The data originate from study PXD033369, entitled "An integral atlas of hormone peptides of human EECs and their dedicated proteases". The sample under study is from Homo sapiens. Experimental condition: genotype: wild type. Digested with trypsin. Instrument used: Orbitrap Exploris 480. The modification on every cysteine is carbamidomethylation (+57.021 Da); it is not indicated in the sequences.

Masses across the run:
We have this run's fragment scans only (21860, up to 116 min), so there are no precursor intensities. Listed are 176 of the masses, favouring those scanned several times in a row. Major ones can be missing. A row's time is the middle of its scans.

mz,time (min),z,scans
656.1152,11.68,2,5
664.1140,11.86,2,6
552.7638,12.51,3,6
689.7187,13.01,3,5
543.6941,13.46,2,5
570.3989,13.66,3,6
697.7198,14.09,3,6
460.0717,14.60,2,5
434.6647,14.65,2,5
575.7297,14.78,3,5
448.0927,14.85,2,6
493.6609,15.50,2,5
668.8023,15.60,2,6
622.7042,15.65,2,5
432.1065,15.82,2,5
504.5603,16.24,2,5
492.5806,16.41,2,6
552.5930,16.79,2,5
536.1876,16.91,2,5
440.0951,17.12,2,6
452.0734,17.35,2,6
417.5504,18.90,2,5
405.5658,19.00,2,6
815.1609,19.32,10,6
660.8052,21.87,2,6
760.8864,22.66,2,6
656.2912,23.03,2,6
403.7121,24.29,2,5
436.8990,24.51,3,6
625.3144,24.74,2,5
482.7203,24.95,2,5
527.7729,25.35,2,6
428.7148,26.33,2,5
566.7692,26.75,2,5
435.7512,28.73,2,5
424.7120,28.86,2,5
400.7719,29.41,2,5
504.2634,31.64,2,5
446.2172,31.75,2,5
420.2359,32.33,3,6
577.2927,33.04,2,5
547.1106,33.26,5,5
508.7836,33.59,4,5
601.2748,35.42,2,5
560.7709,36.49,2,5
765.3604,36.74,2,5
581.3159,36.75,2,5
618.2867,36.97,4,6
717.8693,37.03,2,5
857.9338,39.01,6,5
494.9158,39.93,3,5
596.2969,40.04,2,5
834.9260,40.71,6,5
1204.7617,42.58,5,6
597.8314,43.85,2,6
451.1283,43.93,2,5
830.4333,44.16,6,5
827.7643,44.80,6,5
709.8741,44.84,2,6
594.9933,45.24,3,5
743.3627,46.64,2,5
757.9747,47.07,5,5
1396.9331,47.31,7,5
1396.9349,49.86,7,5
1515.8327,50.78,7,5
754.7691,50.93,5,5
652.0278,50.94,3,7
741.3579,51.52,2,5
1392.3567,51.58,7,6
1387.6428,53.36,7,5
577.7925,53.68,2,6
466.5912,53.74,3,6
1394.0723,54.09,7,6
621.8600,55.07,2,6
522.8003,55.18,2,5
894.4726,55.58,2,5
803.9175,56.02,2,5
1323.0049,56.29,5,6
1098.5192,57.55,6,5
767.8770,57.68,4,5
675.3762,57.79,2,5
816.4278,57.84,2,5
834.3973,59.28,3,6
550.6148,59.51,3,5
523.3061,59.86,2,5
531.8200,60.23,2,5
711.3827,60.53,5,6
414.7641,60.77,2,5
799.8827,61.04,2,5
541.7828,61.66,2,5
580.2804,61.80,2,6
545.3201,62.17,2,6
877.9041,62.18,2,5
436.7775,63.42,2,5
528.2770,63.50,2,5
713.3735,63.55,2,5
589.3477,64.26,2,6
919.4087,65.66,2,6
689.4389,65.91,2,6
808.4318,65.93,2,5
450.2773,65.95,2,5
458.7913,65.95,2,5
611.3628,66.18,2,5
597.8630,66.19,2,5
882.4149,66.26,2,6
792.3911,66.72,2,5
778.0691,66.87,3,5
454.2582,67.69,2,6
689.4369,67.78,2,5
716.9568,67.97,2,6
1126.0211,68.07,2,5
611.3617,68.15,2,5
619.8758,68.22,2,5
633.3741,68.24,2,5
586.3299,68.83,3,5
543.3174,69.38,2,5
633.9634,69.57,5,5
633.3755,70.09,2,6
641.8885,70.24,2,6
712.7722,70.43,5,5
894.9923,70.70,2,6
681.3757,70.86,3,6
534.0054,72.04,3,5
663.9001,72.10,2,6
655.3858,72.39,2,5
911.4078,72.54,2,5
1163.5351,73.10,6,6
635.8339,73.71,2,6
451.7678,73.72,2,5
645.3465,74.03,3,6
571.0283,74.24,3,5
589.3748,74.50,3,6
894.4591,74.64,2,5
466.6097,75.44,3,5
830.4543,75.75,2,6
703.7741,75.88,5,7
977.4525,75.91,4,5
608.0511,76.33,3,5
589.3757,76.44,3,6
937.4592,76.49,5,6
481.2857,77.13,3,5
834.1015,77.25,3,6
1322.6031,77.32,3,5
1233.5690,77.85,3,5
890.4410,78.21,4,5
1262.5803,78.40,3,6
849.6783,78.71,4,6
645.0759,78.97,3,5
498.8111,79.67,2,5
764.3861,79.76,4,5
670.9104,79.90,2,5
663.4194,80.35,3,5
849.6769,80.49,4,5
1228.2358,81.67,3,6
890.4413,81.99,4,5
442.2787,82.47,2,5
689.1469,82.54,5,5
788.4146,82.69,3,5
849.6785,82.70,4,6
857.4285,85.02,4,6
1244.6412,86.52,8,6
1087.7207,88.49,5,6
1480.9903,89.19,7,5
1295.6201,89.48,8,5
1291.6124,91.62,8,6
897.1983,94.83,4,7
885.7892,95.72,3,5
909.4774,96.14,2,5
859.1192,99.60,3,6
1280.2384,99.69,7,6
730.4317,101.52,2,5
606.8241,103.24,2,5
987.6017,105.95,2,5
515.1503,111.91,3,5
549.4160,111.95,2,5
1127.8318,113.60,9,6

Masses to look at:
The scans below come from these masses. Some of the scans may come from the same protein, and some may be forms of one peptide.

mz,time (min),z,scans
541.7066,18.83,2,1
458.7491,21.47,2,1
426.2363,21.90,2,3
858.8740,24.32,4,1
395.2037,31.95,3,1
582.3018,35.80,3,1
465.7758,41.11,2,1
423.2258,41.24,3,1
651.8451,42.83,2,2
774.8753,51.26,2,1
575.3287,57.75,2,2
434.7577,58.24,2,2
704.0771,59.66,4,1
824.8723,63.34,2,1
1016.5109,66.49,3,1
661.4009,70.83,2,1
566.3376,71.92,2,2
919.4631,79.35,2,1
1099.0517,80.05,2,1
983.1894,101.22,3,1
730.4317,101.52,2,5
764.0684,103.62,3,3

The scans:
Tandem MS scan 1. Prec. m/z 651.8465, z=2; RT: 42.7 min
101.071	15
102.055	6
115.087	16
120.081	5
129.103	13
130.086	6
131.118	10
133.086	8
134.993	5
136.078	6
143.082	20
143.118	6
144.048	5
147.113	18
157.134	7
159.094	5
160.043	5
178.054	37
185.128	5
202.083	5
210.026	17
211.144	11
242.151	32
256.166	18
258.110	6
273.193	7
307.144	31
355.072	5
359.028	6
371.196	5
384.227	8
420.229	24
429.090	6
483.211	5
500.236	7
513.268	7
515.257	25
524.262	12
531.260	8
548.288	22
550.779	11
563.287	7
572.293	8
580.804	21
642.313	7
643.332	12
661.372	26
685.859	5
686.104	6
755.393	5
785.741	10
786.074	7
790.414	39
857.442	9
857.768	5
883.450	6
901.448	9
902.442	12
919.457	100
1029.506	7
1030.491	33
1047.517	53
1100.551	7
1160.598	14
Annotation: 101.07 Imm-Q; 102.06 Imm-E; 115.09 a2; 129.10 y1-H2O; 130.09 y1-NH3; 143.08 b2; 147.11 y1; 157.13 AL-CO internal; 185.13 AL internal; 242.15 LQ internal; 256.17 b3; 258.11 QE internal; 307.14 y2; 371.20 LQE internal; 384.23 b4; 420.23 y3; 500.24 LQEE internal; 513.27 b5; 515.26 y8-H2O^2+; 524.26 y8^2+; 531.26 y4-NH3; 548.29 y4; 572.29 y9-NH3^2+; 580.80 y9^2+; 642.31 b6; 643.33 precursor-NH3^2+; 661.37 y5; 755.39 b7; 790.41 y6; 883.45 b8; 901.45 y7-H2O; 919.46 y7; 1029.51 y8-H2O; 1030.49 y8-NH3; 1047.52 y8; 1160.60 y9
Best candidate: AALQEELQLCK [near certain]

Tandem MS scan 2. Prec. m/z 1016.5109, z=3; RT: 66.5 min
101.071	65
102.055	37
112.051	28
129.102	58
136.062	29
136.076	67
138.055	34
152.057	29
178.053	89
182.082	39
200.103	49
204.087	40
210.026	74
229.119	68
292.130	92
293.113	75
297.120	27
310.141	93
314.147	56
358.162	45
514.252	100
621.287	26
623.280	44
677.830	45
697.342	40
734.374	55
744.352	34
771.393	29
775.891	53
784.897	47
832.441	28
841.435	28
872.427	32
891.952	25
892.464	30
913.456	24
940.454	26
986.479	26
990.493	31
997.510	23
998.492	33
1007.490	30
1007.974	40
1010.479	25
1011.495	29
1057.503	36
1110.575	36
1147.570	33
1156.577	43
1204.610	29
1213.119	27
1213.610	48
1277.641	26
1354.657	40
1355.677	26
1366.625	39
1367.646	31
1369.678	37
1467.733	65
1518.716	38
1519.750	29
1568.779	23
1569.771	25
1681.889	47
Annotation: 101.07 Imm-Q; 102.06 Imm-E; 136.08 Imm-Y; 182.08 y1; 200.10 AQ internal; 229.12 b2; 292.13 y2-H2O; 293.11 y2-NH3; 310.14 y2; 314.15 QNA internal; 358.16 b3; 621.29 b11^2+; 623.28 y5; 677.83 b12^2+; 697.34 b6; 734.37 b13^2+; 775.89 b14-H2O^2+; 784.90 b14^2+; 832.44 b15-H2O^2+; 841.44 b15^2+; 891.95 b16^2+; 1147.57 y20^2+; 1156.58 b21^2+; 1204.61 b22-NH3^2+; 1213.12 b22^2+; 1354.66 b12; 1366.63 y12; 1369.68 b25^2+; 1467.73 b13; 1568.78 b14; 1569.77 b14 13C
Best candidate: IDEPLEGSEDRIITITGTQDQIQNAQY [near certain]

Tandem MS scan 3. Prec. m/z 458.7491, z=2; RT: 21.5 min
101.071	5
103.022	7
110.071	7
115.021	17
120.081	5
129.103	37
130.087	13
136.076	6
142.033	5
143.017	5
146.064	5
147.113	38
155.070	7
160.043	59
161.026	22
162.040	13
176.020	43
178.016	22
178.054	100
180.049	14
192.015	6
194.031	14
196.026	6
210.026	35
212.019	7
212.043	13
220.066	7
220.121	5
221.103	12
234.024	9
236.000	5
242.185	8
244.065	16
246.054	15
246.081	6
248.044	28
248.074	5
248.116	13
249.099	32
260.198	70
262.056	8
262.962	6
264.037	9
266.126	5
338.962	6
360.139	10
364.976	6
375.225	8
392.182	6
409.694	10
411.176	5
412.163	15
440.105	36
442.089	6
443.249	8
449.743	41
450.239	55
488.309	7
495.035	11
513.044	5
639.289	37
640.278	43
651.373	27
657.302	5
Annotation: 101.07 a1; 110.07 Imm-H; 129.10 y1-H2O; 130.09 y1-NH3; 136.08 Imm-Y; 147.11 y1; 242.19 y2-H2O; 248.12 b2-H2O; 249.10 b2-NH3; 260.20 y2; 266.13 b2; 375.23 y3; 392.18 YID internal; 411.18 b3-H2O; 412.16 b3-NH3; 449.74 precursor-H2O^2+; 450.24 precursor-NH3^2+; 488.31 y4; 639.29 b5-H2O; 640.28 b5-NH3; 651.37 y5; 657.30 b5
Best candidate: QHYIDLK [near certain]

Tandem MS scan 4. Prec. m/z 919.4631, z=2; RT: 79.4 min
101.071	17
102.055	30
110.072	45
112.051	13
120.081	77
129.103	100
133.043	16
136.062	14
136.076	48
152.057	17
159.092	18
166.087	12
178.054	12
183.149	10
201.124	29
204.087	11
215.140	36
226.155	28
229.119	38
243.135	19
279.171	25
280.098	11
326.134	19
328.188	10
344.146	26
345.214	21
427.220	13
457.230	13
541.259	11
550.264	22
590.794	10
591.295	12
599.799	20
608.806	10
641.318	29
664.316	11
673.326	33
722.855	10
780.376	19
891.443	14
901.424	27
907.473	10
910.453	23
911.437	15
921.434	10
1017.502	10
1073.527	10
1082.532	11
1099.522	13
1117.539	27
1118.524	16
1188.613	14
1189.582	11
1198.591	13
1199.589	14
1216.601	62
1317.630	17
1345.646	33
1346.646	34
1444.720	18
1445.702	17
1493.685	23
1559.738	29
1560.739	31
Annotation: 102.06 a1; 120.08 Imm-F; 166.09 y1; 201.12 TV internal; 215.14 a2; 229.12 VE internal; 243.14 b2; 279.17 y2; 326.13 EVD-H2O internal; 328.19 VEV internal; 344.15 EVD internal; 427.22 PTVE internal; 457.23 EVDL internal; 550.26 b10-H2O^2+; 599.80 b11-H2O^2+; 608.81 b11^2+; 641.32 PTVEVD internal; 664.32 b12-H2O^2+; 673.33 b12^2+; 722.86 b13^2+; 780.38 b14^2+; 901.42 b8-H2O; 910.45 precursor-H2O^2+; 1073.53 y10-NH3; 1099.52 b10-H2O; 1117.54 b10; 1188.61 a11; 1198.59 b11-H2O; 1199.59 b11-H2O 13C; 1216.60 b11; 1345.65 b12; 1346.65 b12 13C; 1444.72 b13; 1559.74 b14; 1560.74 b14 13C
Best candidate: EIFDSRGNPTVEVDLF [very likely]

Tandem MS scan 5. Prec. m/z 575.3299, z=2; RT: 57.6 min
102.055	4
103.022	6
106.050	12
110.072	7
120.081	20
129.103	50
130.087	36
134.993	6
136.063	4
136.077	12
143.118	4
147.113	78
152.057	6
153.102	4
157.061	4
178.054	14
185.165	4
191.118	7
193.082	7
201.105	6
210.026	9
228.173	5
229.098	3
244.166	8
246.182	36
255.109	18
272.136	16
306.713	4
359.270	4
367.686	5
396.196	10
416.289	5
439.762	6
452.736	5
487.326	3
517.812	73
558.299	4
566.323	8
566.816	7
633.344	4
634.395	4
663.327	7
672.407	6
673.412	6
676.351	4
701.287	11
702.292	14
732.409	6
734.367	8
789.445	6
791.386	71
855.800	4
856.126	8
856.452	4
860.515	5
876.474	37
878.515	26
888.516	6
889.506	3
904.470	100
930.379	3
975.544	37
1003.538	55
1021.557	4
Annotation: 120.08 Imm-F; 129.10 y1-H2O; 130.09 y1-NH3; 147.11 y1; 228.17 y2-H2O; 244.17 y5^2+; 246.18 y2; 255.11 b2-NH3; 272.14 b2; 359.27 y3; 367.69 b6^2+; 396.20 b7^2+; 416.29 y4; 439.76 y8^2+; 452.74 b8^2+; 487.33 y5; 517.81 y9^2+; 566.32 precursor-H2O^2+; 566.82 precursor-NH3^2+; 633.34 PFFAGL internal; 634.40 y6; 663.33 b5; 734.37 b6; 791.39 b7; 876.47 a8; 878.52 y8; 904.47 b8; 975.54 a9; 1003.54 b9
Best candidate: DRPFFAGLVK [near certain]

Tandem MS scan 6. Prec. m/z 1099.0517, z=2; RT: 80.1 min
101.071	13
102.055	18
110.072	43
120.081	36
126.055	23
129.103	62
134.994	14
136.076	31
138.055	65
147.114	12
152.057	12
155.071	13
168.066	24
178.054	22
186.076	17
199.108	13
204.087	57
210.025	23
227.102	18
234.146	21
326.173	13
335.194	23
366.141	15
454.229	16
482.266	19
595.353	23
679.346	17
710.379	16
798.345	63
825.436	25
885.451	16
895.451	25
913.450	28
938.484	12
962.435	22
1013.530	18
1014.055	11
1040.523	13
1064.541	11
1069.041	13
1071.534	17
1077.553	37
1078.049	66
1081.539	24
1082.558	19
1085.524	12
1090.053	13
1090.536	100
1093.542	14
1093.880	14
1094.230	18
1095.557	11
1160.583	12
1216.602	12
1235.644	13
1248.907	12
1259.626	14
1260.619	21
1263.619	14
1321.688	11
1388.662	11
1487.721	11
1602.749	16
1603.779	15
Annotation: 102.06 Imm-E; 120.08 Imm-F; 129.10 y1-H2O; 147.11 y1; 234.15 y2; 335.19 y3; 482.27 y4; 595.35 y5; 710.38 y6; 825.44 y15^2+; 938.48 y8; 962.44 b8; 1090.05 precursor-H2O^2+; 1090.54 precursor-NH3^2+; 1235.64 y11; 1259.63 b11; 1260.62 b11 13C; 1388.66 b12; 1487.72 b13; 1602.75 b14
Best candidate: [+43.0058]-EIFDSRGNPTVEVDLFTSK [toss-up]

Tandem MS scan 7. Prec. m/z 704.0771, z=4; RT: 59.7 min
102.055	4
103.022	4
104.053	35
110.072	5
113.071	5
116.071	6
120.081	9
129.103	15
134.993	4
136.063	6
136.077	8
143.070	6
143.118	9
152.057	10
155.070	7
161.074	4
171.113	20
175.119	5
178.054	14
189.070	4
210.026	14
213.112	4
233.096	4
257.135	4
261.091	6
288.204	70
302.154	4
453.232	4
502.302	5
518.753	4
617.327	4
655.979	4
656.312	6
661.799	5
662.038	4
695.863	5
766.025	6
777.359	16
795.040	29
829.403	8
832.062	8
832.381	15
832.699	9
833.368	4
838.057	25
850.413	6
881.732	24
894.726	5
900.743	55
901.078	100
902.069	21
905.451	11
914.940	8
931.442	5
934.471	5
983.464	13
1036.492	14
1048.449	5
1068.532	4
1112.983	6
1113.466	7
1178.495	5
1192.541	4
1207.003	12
Annotation: 102.06 Imm-E; 104.05 Imm-M; 110.07 Imm-H; 120.08 Imm-F; 143.12 a2; 161.07 GM-CO internal; 171.11 b2; 175.12 y1; 189.07 GM internal; 233.10 ME-CO internal; 261.09 ME internal; 288.20 y2; 302.15 b3; 453.23 y7^2+; 502.30 y4; 518.75 y8^2+; 617.33 y5; 655.98 y16^3+; 656.31 y16^3+ 13C; 766.03 y19^3+; 777.36 y6; 795.04 y20^3+; 838.06 y21^3+; 850.41 y14^2+; 881.73 y22^3+; 900.74 y23^3+; 901.08 y23^3+ 13C; 905.45 y7; 914.94 y15^2+; 983.46 y16^2+; 1036.49 y8; 1068.53 y18^2+
Best candidate: LGMESCGIHETTFNSIMKCDVDIR [near certain]

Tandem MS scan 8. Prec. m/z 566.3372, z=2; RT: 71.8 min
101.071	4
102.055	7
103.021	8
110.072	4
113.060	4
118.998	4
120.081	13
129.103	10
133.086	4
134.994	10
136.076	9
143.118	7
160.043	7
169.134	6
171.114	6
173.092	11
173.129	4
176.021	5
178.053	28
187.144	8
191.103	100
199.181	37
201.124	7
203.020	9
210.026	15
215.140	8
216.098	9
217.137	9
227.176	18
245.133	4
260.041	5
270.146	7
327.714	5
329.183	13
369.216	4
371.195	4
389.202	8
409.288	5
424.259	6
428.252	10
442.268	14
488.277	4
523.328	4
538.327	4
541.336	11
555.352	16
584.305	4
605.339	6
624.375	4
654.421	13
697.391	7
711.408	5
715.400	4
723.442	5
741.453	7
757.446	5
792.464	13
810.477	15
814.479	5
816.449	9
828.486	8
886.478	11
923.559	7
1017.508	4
Annotation: 101.07 Imm-Q; 173.09 y2-H2O; 173.13 IS-CO internal; 187.14 IT-CO internal; 191.10 y2; 199.18 a2; 201.12 IS internal; 215.14 IT internal; 216.10 SQ internal; 227.18 b2; 329.18 ISQ internal; 389.20 SSIT internal; 424.26 b4-H2O; 428.25 SQIV internal; 442.27 b4; 538.33 b5-NH3; 555.35 b5; 654.42 b6; 723.44 b7-H2O; 741.45 b7; 810.48 b8-H2O; 828.49 b8; 923.56 b9-H2O
Best candidate: LISQIVSSITA [near certain]

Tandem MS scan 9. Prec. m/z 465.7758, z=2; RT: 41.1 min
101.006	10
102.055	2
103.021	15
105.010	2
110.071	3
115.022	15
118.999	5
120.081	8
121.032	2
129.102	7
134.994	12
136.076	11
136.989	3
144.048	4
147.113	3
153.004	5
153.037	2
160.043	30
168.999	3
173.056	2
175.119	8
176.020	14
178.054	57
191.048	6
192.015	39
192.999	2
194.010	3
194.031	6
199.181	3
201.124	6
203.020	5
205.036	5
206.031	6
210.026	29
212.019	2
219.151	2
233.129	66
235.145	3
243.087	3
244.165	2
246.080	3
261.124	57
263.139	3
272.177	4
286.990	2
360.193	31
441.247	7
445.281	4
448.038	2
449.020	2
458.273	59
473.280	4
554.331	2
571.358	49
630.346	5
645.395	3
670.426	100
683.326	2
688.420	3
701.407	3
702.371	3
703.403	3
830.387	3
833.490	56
Annotation: 136.08 Imm-Y; 175.12 y1; 233.13 a2; 235.15 YV-CO internal; 261.12 b2; 263.14 YV internal; 360.19 b3; 441.25 y4-NH3; 445.28 a4; 458.27 y4; 473.28 b4; 554.33 y5-NH3; 571.36 y5; 670.43 y6; 833.49 y7
Best candidate: PYVLPSVR [near certain]

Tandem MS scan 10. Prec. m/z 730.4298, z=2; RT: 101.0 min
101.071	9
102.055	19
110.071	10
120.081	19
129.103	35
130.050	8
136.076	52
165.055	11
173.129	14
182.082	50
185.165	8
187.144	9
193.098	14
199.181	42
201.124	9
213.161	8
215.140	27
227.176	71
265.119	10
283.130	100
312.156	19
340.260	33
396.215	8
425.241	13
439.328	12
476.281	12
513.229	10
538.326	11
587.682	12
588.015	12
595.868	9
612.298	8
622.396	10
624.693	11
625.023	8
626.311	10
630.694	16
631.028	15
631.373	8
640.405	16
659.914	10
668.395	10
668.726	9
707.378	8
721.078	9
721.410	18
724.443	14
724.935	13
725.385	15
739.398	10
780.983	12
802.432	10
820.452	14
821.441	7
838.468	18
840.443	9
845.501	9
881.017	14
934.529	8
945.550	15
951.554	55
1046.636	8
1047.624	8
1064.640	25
Annotation: 136.08 Imm-Y; 182.08 y1; 185.17 IV-CO internal; 187.14 LT-CO internal; 199.18 a2; 213.16 IV internal; 215.14 LT internal; 227.18 b2; 265.12 y2-H2O; 283.13 y2; 312.16 PVD internal; 340.26 b3; 396.22 y3; 425.24 PVDI internal; 439.33 b4; 538.33 PVDIL internal; 622.40 b6-H2O; 640.41 b6; 802.43 y7-H2O; 820.45 y7; 934.53 b9-NH3; 951.55 b9; 1046.64 b10-H2O; 1064.64 b10
Best candidate: LLIVSNPVDILTY [near certain]

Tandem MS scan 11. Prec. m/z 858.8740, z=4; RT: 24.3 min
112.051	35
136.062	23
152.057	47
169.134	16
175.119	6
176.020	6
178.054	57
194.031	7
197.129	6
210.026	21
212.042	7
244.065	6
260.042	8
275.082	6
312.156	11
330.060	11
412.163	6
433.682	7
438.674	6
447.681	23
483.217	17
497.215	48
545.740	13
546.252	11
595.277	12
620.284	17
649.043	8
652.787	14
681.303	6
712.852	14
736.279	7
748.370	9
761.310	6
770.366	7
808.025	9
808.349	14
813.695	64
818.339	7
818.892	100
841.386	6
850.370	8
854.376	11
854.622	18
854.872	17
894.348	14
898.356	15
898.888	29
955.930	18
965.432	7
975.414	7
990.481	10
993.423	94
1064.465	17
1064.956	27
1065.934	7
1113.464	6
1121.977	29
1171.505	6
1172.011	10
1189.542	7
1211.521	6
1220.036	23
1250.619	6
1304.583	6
Annotation: 169.13 VP-CO internal; 175.12 y1; 197.13 VP internal; 275.08 CN internal; 312.16 PVD internal; 412.16 b7^2+; 438.67 b8-H2O^2+; 447.68 b8^2+; 497.22 b9^2+; 545.74 b10^2+; 595.28 b11^2+; 620.28 y5; 652.79 b12^2+; 681.30 b13^2+; 712.85 y12^2+; 736.28 b6; 748.37 y6; 761.31 b14^2+; 770.37 y13^2+; 813.70 y21^3+; 818.34 b15^2+; 818.89 y14^2+; 854.38 precursor-NH3^4+; 854.62 precursor-NH3^4+ 13C; 854.87 precursor-NH3^4+ 13C2; 894.35 b8; 898.36 b16^2+; 955.93 y16^2+; 965.43 a9; 975.41 b9-H2O; 990.48 y8; 993.42 b9; 1064.47 y18^2+; 1113.46 y19-NH3^2+; 1121.98 y19^2+; 1171.51 y20^2+; 1172.01 y20^2+ 13C; 1189.54 b11; 1211.52 y21-NH3^2+; 1220.04 y21^2+; 1304.58 b12
Best candidate: ATECHHSAVPVDGCNCPDGTYLNQKGECVR at M+1 [near certain]

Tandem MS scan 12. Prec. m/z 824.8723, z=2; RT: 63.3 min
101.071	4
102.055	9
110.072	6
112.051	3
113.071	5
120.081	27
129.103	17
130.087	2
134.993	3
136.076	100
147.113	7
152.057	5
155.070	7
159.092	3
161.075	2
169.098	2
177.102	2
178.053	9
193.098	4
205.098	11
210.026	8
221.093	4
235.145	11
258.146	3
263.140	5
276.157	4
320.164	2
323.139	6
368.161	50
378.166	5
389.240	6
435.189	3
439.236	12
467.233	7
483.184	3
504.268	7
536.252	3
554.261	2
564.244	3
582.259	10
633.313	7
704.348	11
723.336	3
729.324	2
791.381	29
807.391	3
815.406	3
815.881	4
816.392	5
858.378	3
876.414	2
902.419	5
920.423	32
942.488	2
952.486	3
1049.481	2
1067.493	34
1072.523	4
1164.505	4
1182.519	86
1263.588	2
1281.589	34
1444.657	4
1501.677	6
Annotation: 102.06 Imm-E; 120.08 Imm-F; 129.10 y1-H2O; 130.09 y1-NH3; 136.08 Imm-Y; 147.11 y1; 177.10 a2; 193.10 GY-CO internal; 205.10 b2; 221.09 GY internal; 235.15 YV-CO internal; 258.15 y2-H2O; 263.14 YV internal; 276.16 y2; 320.16 GYV internal; 368.16 b3; 378.17 YVD internal; 389.24 y3; 435.19 GYVD internal; 439.24 a4; 467.23 b4; 504.27 y4; 554.26 a5; 564.24 b5-H2O; 582.26 b5; 633.31 y5; 704.35 y6; 729.32 b6; 791.38 y7; 858.38 b7; 902.42 y8-H2O; 920.42 y8; 1049.48 y9-H2O; 1067.49 y9; 1164.51 y10-H2O; 1182.52 y10; 1263.59 y11-H2O; 1281.59 y11; 1444.66 y12; 1501.68 y13
Best candidate: FGYVDFESAEDLEK [near certain]

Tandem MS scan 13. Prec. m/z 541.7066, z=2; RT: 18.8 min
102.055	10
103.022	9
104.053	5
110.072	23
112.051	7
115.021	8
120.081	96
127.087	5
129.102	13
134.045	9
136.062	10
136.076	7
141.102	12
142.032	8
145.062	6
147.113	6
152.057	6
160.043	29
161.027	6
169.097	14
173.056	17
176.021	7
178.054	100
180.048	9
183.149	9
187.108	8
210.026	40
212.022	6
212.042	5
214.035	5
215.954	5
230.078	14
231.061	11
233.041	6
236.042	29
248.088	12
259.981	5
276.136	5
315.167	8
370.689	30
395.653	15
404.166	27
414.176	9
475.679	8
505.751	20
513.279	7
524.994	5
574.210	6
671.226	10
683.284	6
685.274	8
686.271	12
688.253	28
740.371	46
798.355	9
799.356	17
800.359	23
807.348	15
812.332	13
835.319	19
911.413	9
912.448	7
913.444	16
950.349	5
Annotation: 102.06 Imm-E; 110.07 Imm-H; 120.08 Imm-F; 134.05 y1; 230.08 y2-H2O; 231.06 y2-NH3; 248.09 y2; 414.18 b3; 574.21 b4; 671.23 b5-NH3; 688.25 b5; 835.32 b6
Best candidate: FEHCNFND [near certain]

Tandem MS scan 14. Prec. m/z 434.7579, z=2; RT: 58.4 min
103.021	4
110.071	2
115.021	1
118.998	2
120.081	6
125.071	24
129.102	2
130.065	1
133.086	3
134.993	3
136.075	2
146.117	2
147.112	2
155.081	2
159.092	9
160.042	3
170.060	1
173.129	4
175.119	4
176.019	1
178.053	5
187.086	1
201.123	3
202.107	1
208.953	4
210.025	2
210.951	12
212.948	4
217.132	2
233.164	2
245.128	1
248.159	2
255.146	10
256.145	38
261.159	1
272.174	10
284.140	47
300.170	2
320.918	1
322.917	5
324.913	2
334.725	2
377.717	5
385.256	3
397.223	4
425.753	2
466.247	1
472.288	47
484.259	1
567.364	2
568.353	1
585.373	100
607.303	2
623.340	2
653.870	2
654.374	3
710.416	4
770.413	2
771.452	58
Annotation: 159.09 Imm-W; 173.13 IS-CO internal; 175.12 y1; 201.12 IS internal; 255.15 y2-NH3; 256.15 a2; 272.17 y2; 284.14 b2; 300.17 WI internal; 377.72 y6-NH3^2+; 385.26 y3; 397.22 b3; 425.75 precursor-H2O^2+; 466.25 b4-H2O; 472.29 y4; 484.26 b4; 567.36 y5-H2O; 585.37 y5; 771.45 y6
Best candidate: PWISLPR [near certain]

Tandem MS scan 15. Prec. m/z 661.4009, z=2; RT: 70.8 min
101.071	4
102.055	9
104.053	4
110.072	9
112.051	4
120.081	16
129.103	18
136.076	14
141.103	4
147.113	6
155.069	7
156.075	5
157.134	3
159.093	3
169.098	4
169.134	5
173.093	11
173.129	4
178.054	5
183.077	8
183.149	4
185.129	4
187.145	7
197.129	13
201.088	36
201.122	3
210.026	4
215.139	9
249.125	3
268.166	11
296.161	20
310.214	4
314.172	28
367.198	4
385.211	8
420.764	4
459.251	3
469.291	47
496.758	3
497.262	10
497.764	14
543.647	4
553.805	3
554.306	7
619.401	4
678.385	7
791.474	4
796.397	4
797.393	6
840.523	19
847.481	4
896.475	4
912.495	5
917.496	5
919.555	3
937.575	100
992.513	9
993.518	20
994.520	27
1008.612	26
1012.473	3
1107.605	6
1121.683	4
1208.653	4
Annotation: 101.07 Imm-Q; 102.06 a1; 129.10 y1-H2O; 141.10 AP-CO internal; 147.11 y1; 157.13 AI-CO internal; 169.10 AP internal; 173.09 a2; 183.08 b2-H2O; 185.13 AI internal; 201.09 b2; 296.16 b3-H2O; 314.17 b3; 367.20 b4-H2O; 385.21 b4; 420.76 y7^2+; 469.29 y8^2+; 678.39 PPLLQE internal; 840.52 y7; 919.56 y8-H2O; 937.58 y8; 1008.61 y9
Best candidate: EAIAPPLLQELK [likely]

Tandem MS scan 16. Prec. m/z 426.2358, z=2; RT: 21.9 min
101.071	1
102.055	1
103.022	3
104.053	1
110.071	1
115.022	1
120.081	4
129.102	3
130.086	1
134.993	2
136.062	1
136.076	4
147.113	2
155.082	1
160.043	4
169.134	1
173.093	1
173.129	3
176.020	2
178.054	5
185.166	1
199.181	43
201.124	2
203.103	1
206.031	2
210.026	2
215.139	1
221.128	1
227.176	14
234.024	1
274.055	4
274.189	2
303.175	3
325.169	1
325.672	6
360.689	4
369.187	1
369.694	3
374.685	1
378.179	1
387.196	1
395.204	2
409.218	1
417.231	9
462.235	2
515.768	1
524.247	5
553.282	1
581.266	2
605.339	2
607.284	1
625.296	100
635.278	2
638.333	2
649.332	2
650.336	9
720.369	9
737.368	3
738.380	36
Annotation: 102.06 Imm-E; 136.08 Imm-Y; 199.18 a2; 215.14 LT internal; 227.18 b2; 360.69 y6-H2O^2+; 369.69 y6^2+; 378.18 y3-NH3; 395.20 y3; 417.23 precursor-H2O^2+; 524.25 y4; 607.28 y5-H2O; 625.30 y5; 720.37 y6-H2O; 738.38 y6
Best candidate: ILTERGY [very likely]

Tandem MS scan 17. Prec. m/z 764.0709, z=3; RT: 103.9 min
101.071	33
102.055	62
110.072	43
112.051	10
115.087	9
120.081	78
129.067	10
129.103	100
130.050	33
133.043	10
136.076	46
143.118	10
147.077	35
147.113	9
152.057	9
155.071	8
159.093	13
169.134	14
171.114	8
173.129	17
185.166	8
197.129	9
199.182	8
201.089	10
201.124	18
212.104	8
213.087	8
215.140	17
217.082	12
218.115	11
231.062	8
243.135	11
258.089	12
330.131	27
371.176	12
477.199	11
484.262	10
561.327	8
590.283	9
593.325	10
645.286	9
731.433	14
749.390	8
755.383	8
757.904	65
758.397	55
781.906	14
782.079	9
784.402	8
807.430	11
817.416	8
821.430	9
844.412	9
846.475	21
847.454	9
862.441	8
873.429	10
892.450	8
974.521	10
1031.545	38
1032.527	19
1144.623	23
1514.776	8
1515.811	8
Annotation: 101.07 Imm-Q; 120.08 Imm-F; 129.10 y1-H2O; 133.04 Imm-C(cam); 147.11 y1; 231.06 b2; 330.13 b3; 371.18 PCI internal; 477.20 b4; 484.26 PCIL internal; 561.33 y5; 590.28 b5; 731.43 y7; 749.39 y14-NH3^2+; 757.90 y14^2+; 807.43 y15^2+; 873.43 b8; 974.52 y9; 1031.55 y10; 1144.62 y11; 1514.78 y14
Best candidate: DDVFLSVPCILGQN[+0.9840]GISDLVK [very likely]

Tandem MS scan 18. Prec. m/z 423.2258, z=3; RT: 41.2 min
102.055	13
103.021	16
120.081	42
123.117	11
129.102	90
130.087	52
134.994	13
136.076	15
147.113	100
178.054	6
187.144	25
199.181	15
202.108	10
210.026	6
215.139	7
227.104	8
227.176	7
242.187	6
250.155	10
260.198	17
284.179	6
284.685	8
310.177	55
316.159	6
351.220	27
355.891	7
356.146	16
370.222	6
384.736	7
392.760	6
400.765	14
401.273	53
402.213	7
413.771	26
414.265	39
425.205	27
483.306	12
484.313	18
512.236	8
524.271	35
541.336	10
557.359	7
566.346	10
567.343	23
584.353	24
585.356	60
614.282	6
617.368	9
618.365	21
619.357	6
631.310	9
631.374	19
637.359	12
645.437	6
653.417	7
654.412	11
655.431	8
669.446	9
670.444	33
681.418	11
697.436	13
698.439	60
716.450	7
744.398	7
Annotation: 102.06 Imm-E; 120.08 Imm-F; 129.10 y1-H2O; 130.09 y1-NH3; 136.08 Imm-Y; 147.11 y1; 310.18 y2; 316.16 b5^2+; 356.15 PEE internal; 425.21 y3; 524.27 y4; 614.28 b5-NH3; 631.31 b5; 637.36 y5; 744.40 b6
Best candidate: FKPEELVDYK [near certain]

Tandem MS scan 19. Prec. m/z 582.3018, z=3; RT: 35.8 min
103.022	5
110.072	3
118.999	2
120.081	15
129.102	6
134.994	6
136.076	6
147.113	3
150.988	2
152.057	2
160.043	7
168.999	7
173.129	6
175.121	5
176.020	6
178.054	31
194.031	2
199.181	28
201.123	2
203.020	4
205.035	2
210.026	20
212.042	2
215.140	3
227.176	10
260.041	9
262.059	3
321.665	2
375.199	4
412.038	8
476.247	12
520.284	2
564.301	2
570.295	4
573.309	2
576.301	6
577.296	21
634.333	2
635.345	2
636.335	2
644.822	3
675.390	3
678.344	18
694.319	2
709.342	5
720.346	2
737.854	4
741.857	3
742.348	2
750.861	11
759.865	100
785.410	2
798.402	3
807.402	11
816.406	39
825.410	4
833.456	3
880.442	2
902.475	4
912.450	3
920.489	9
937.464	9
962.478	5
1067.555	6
Annotation: 120.08 Imm-F; 136.08 Imm-Y; 175.12 y1; 199.18 a2; 215.14 LT internal; 227.18 b2; 375.20 y3; 476.25 y4; 576.30 precursor-H2O^3+; 577.30 y5; 644.82 y11^2+; 678.34 y6; 709.34 y12^2+; 750.86 y13-H2O^2+; 759.87 y13^2+; 807.40 y7-H2O; 816.41 y14^2+; 825.41 y7; 833.46 b7; 902.48 b8-H2O; 912.45 y8; 920.49 b8; 1067.56 b9
Best candidate: ILTERGYSFTTTAER [near certain]

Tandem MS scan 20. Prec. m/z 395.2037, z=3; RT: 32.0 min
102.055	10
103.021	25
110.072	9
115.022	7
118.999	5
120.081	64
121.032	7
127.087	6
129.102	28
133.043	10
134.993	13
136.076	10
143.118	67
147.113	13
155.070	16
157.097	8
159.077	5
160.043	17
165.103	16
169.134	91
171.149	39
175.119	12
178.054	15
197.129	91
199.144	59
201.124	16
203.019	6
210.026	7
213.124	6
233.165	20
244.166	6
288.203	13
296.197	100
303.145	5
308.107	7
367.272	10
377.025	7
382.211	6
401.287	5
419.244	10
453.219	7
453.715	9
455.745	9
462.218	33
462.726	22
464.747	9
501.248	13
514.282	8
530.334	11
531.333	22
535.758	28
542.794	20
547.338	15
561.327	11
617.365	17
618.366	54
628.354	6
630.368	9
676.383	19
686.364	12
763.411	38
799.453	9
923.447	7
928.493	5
Annotation: 102.06 Imm-E; 120.08 Imm-F; 129.10 y1-H2O; 133.04 Imm-C(cam); 147.11 y1; 233.17 a2; 244.17 y2; 382.21 y6^2+; 453.22 y7-H2O^2+; 453.72 y7-NH3^2+; 462.22 y7^2+; 535.76 y8^2+; 547.34 y4; 676.38 y5; 763.41 y6; 923.45 y7
Best candidate: LFCSEFRPK [near certain]

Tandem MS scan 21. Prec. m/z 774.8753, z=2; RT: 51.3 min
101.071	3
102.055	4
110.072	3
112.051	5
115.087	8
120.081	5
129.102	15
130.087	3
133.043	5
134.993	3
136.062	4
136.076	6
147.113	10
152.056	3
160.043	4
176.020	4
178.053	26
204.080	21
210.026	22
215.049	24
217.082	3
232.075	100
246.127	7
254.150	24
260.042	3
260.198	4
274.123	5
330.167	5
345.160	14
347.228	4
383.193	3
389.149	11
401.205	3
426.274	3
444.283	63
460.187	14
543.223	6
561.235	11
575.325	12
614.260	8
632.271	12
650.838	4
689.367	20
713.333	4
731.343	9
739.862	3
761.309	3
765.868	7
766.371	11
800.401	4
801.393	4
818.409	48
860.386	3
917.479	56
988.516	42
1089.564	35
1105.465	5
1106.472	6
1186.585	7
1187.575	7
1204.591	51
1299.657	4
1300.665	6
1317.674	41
Annotation: 102.06 Imm-E; 129.10 y1-H2O; 130.09 y1-NH3; 133.04 Imm-C(cam); 147.11 y1; 204.08 a2; 217.08 DT internal; 232.08 b2; 246.13 CL-CO internal; 260.20 y2; 274.12 CL internal; 330.17 LDT internal; 345.16 b3; 347.23 y3; 389.15 CLD internal; 401.21 LDTA internal; 426.27 y4-H2O; 444.28 y4; 460.19 b4; 543.22 b5-H2O; 561.24 b5; 575.33 y5; 614.26 b6-H2O; 632.27 b6; 689.37 y6; 713.33 b7-H2O; 731.34 b7; 765.87 precursor-H2O^2+; 766.37 precursor-H2O^2+ 13C; 800.40 y7-H2O; 818.41 y7; 860.39 b8; 917.48 y8; 988.52 y9; 1089.56 y10; 1105.47 b10; 1106.47 b10 13C; 1186.59 y11-H2O; 1204.59 y11; 1299.66 y12-H2O; 1300.67 y12-H2O 13C; 1317.67 y12
Best candidate: ACLDTAVENMPSLK [near certain]

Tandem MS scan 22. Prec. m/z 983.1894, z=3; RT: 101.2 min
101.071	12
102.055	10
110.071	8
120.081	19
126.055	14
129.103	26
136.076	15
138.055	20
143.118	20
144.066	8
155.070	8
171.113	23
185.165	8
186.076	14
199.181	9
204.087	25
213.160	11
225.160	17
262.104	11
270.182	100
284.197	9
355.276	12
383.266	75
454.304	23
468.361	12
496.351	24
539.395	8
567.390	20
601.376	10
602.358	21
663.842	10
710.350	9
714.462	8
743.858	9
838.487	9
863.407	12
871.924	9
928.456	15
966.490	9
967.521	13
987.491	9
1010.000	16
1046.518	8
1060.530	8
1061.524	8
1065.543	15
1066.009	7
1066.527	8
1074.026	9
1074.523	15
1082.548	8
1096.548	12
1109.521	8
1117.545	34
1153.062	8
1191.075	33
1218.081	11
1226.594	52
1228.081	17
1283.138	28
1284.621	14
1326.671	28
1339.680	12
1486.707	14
Annotation: 101.07 Imm-Q; 102.06 Imm-E; 110.07 Imm-H; 120.08 Imm-F; 136.08 Imm-Y; 143.12 a2; 171.11 b2; 185.17 LV-CO internal; 213.16 LV internal; 262.10 y2; 270.18 b3; 383.27 b4; 496.35 b5; 539.40 a6; 567.39 b6; 602.36 y5; 663.84 y11^2+; 714.46 b7; 743.86 y12^2+; 838.49 y7; 863.41 y14-NH3^2+; 871.92 y14^2+; 928.46 y15^2+; 967.52 y8; 1010.00 y16^2+; 1065.54 y9-NH3; 1074.03 y17^2+; 1074.52 y17^2+ 13C; 1082.55 y9; 1117.55 y18^2+; 1191.08 y19^2+; 1218.08 y20-NH3^2+; 1226.59 y20^2+; 1283.14 y21^2+; 1326.67 y11; 1339.68 y22^2+; 1486.71 y12
Best candidate: GLVLIAFSQYLQQCPFDEHVKLVNE [very likely]

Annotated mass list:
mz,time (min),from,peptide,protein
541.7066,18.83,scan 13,FEHCNFND,CD59
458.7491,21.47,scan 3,QHYIDLK,NME2 (or a close relative)
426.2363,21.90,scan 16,ILTERGY,ACTG1 (or a close relative)
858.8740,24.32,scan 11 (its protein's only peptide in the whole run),ATECHHSAVPVDGCNCPDGTYLNQKGECVR at M+1,MUC6 (rests on one peptide)
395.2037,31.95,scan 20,LFCSEFRPK,HMGB3
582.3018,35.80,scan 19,ILTERGYSFTTTAER,ACTG1 (or a close relative)
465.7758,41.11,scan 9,PYVLPSVR,GOT2
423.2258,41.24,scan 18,FKPEELVDYK,NME2 (or a close relative)
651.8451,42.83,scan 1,AALQEELQLCK,FASN
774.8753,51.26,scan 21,ACLDTAVENMPSLK,FASN
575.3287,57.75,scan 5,DRPFFAGLVK,a variant or close relative of NME2
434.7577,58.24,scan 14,PWISLPR,RPS4X (or a close relative)
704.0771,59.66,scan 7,LGMESCGIHETTFNSIMKCDVDIR,ACTG1 (or a close relative)
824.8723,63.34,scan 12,FGYVDFESAEDLEK,NCL
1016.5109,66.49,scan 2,IDEPLEGSEDRIITITGTQDQIQNAQY,HNRNPK
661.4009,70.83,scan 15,EAIAPPLLQELK (uncertain),"FASN, if the peptide is right"
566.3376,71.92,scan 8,LISQIVSSITA,TUBA1B (or a close relative)
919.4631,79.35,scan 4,EIFDSRGNPTVEVDLF,ENO1
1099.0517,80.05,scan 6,[+43.0058]-EIFDSRGNPTVEVDLFTSK (uncertain),"ENO1, if the peptide is right"
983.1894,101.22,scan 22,GLVLIAFSQYLQQCPFDEHVKLVNE,"ALB of Bos taurus, a contaminant"
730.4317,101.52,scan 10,LLIVSNPVDILTY,LDHA (or a close relative)
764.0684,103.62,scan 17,DDVFLSVPCILGQN[+0.9840]GISDLVK,LDHA

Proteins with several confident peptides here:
- Scans 1 and 21: 2 peptides of Fatty acid synthase (FASN, P49327). These scans cover residues 1132-1142 and 1226-1239 of its 2511 residues. Scan 15 may belong here too.
- Scans 3, 5 and 18: 3 peptides of Nucleoside diphosphate kinase B (NME2, P22392) or of its close relatives.
- Scans 7, 16 and 19: 3 peptides of Actin, cytoplasmic 2 (ACTG1, P63261). These scans cover residues 192-206 and 267-290 of its 375 residues. Each could also come from a close relative.
- Scans 10 and 17: 2 peptides of L-lactate dehydrogenase A chain (LDHA, P00338). These scans cover residues 133-145 and 285-305 of its 332 residues. 1 of the peptides could also come from a close relative.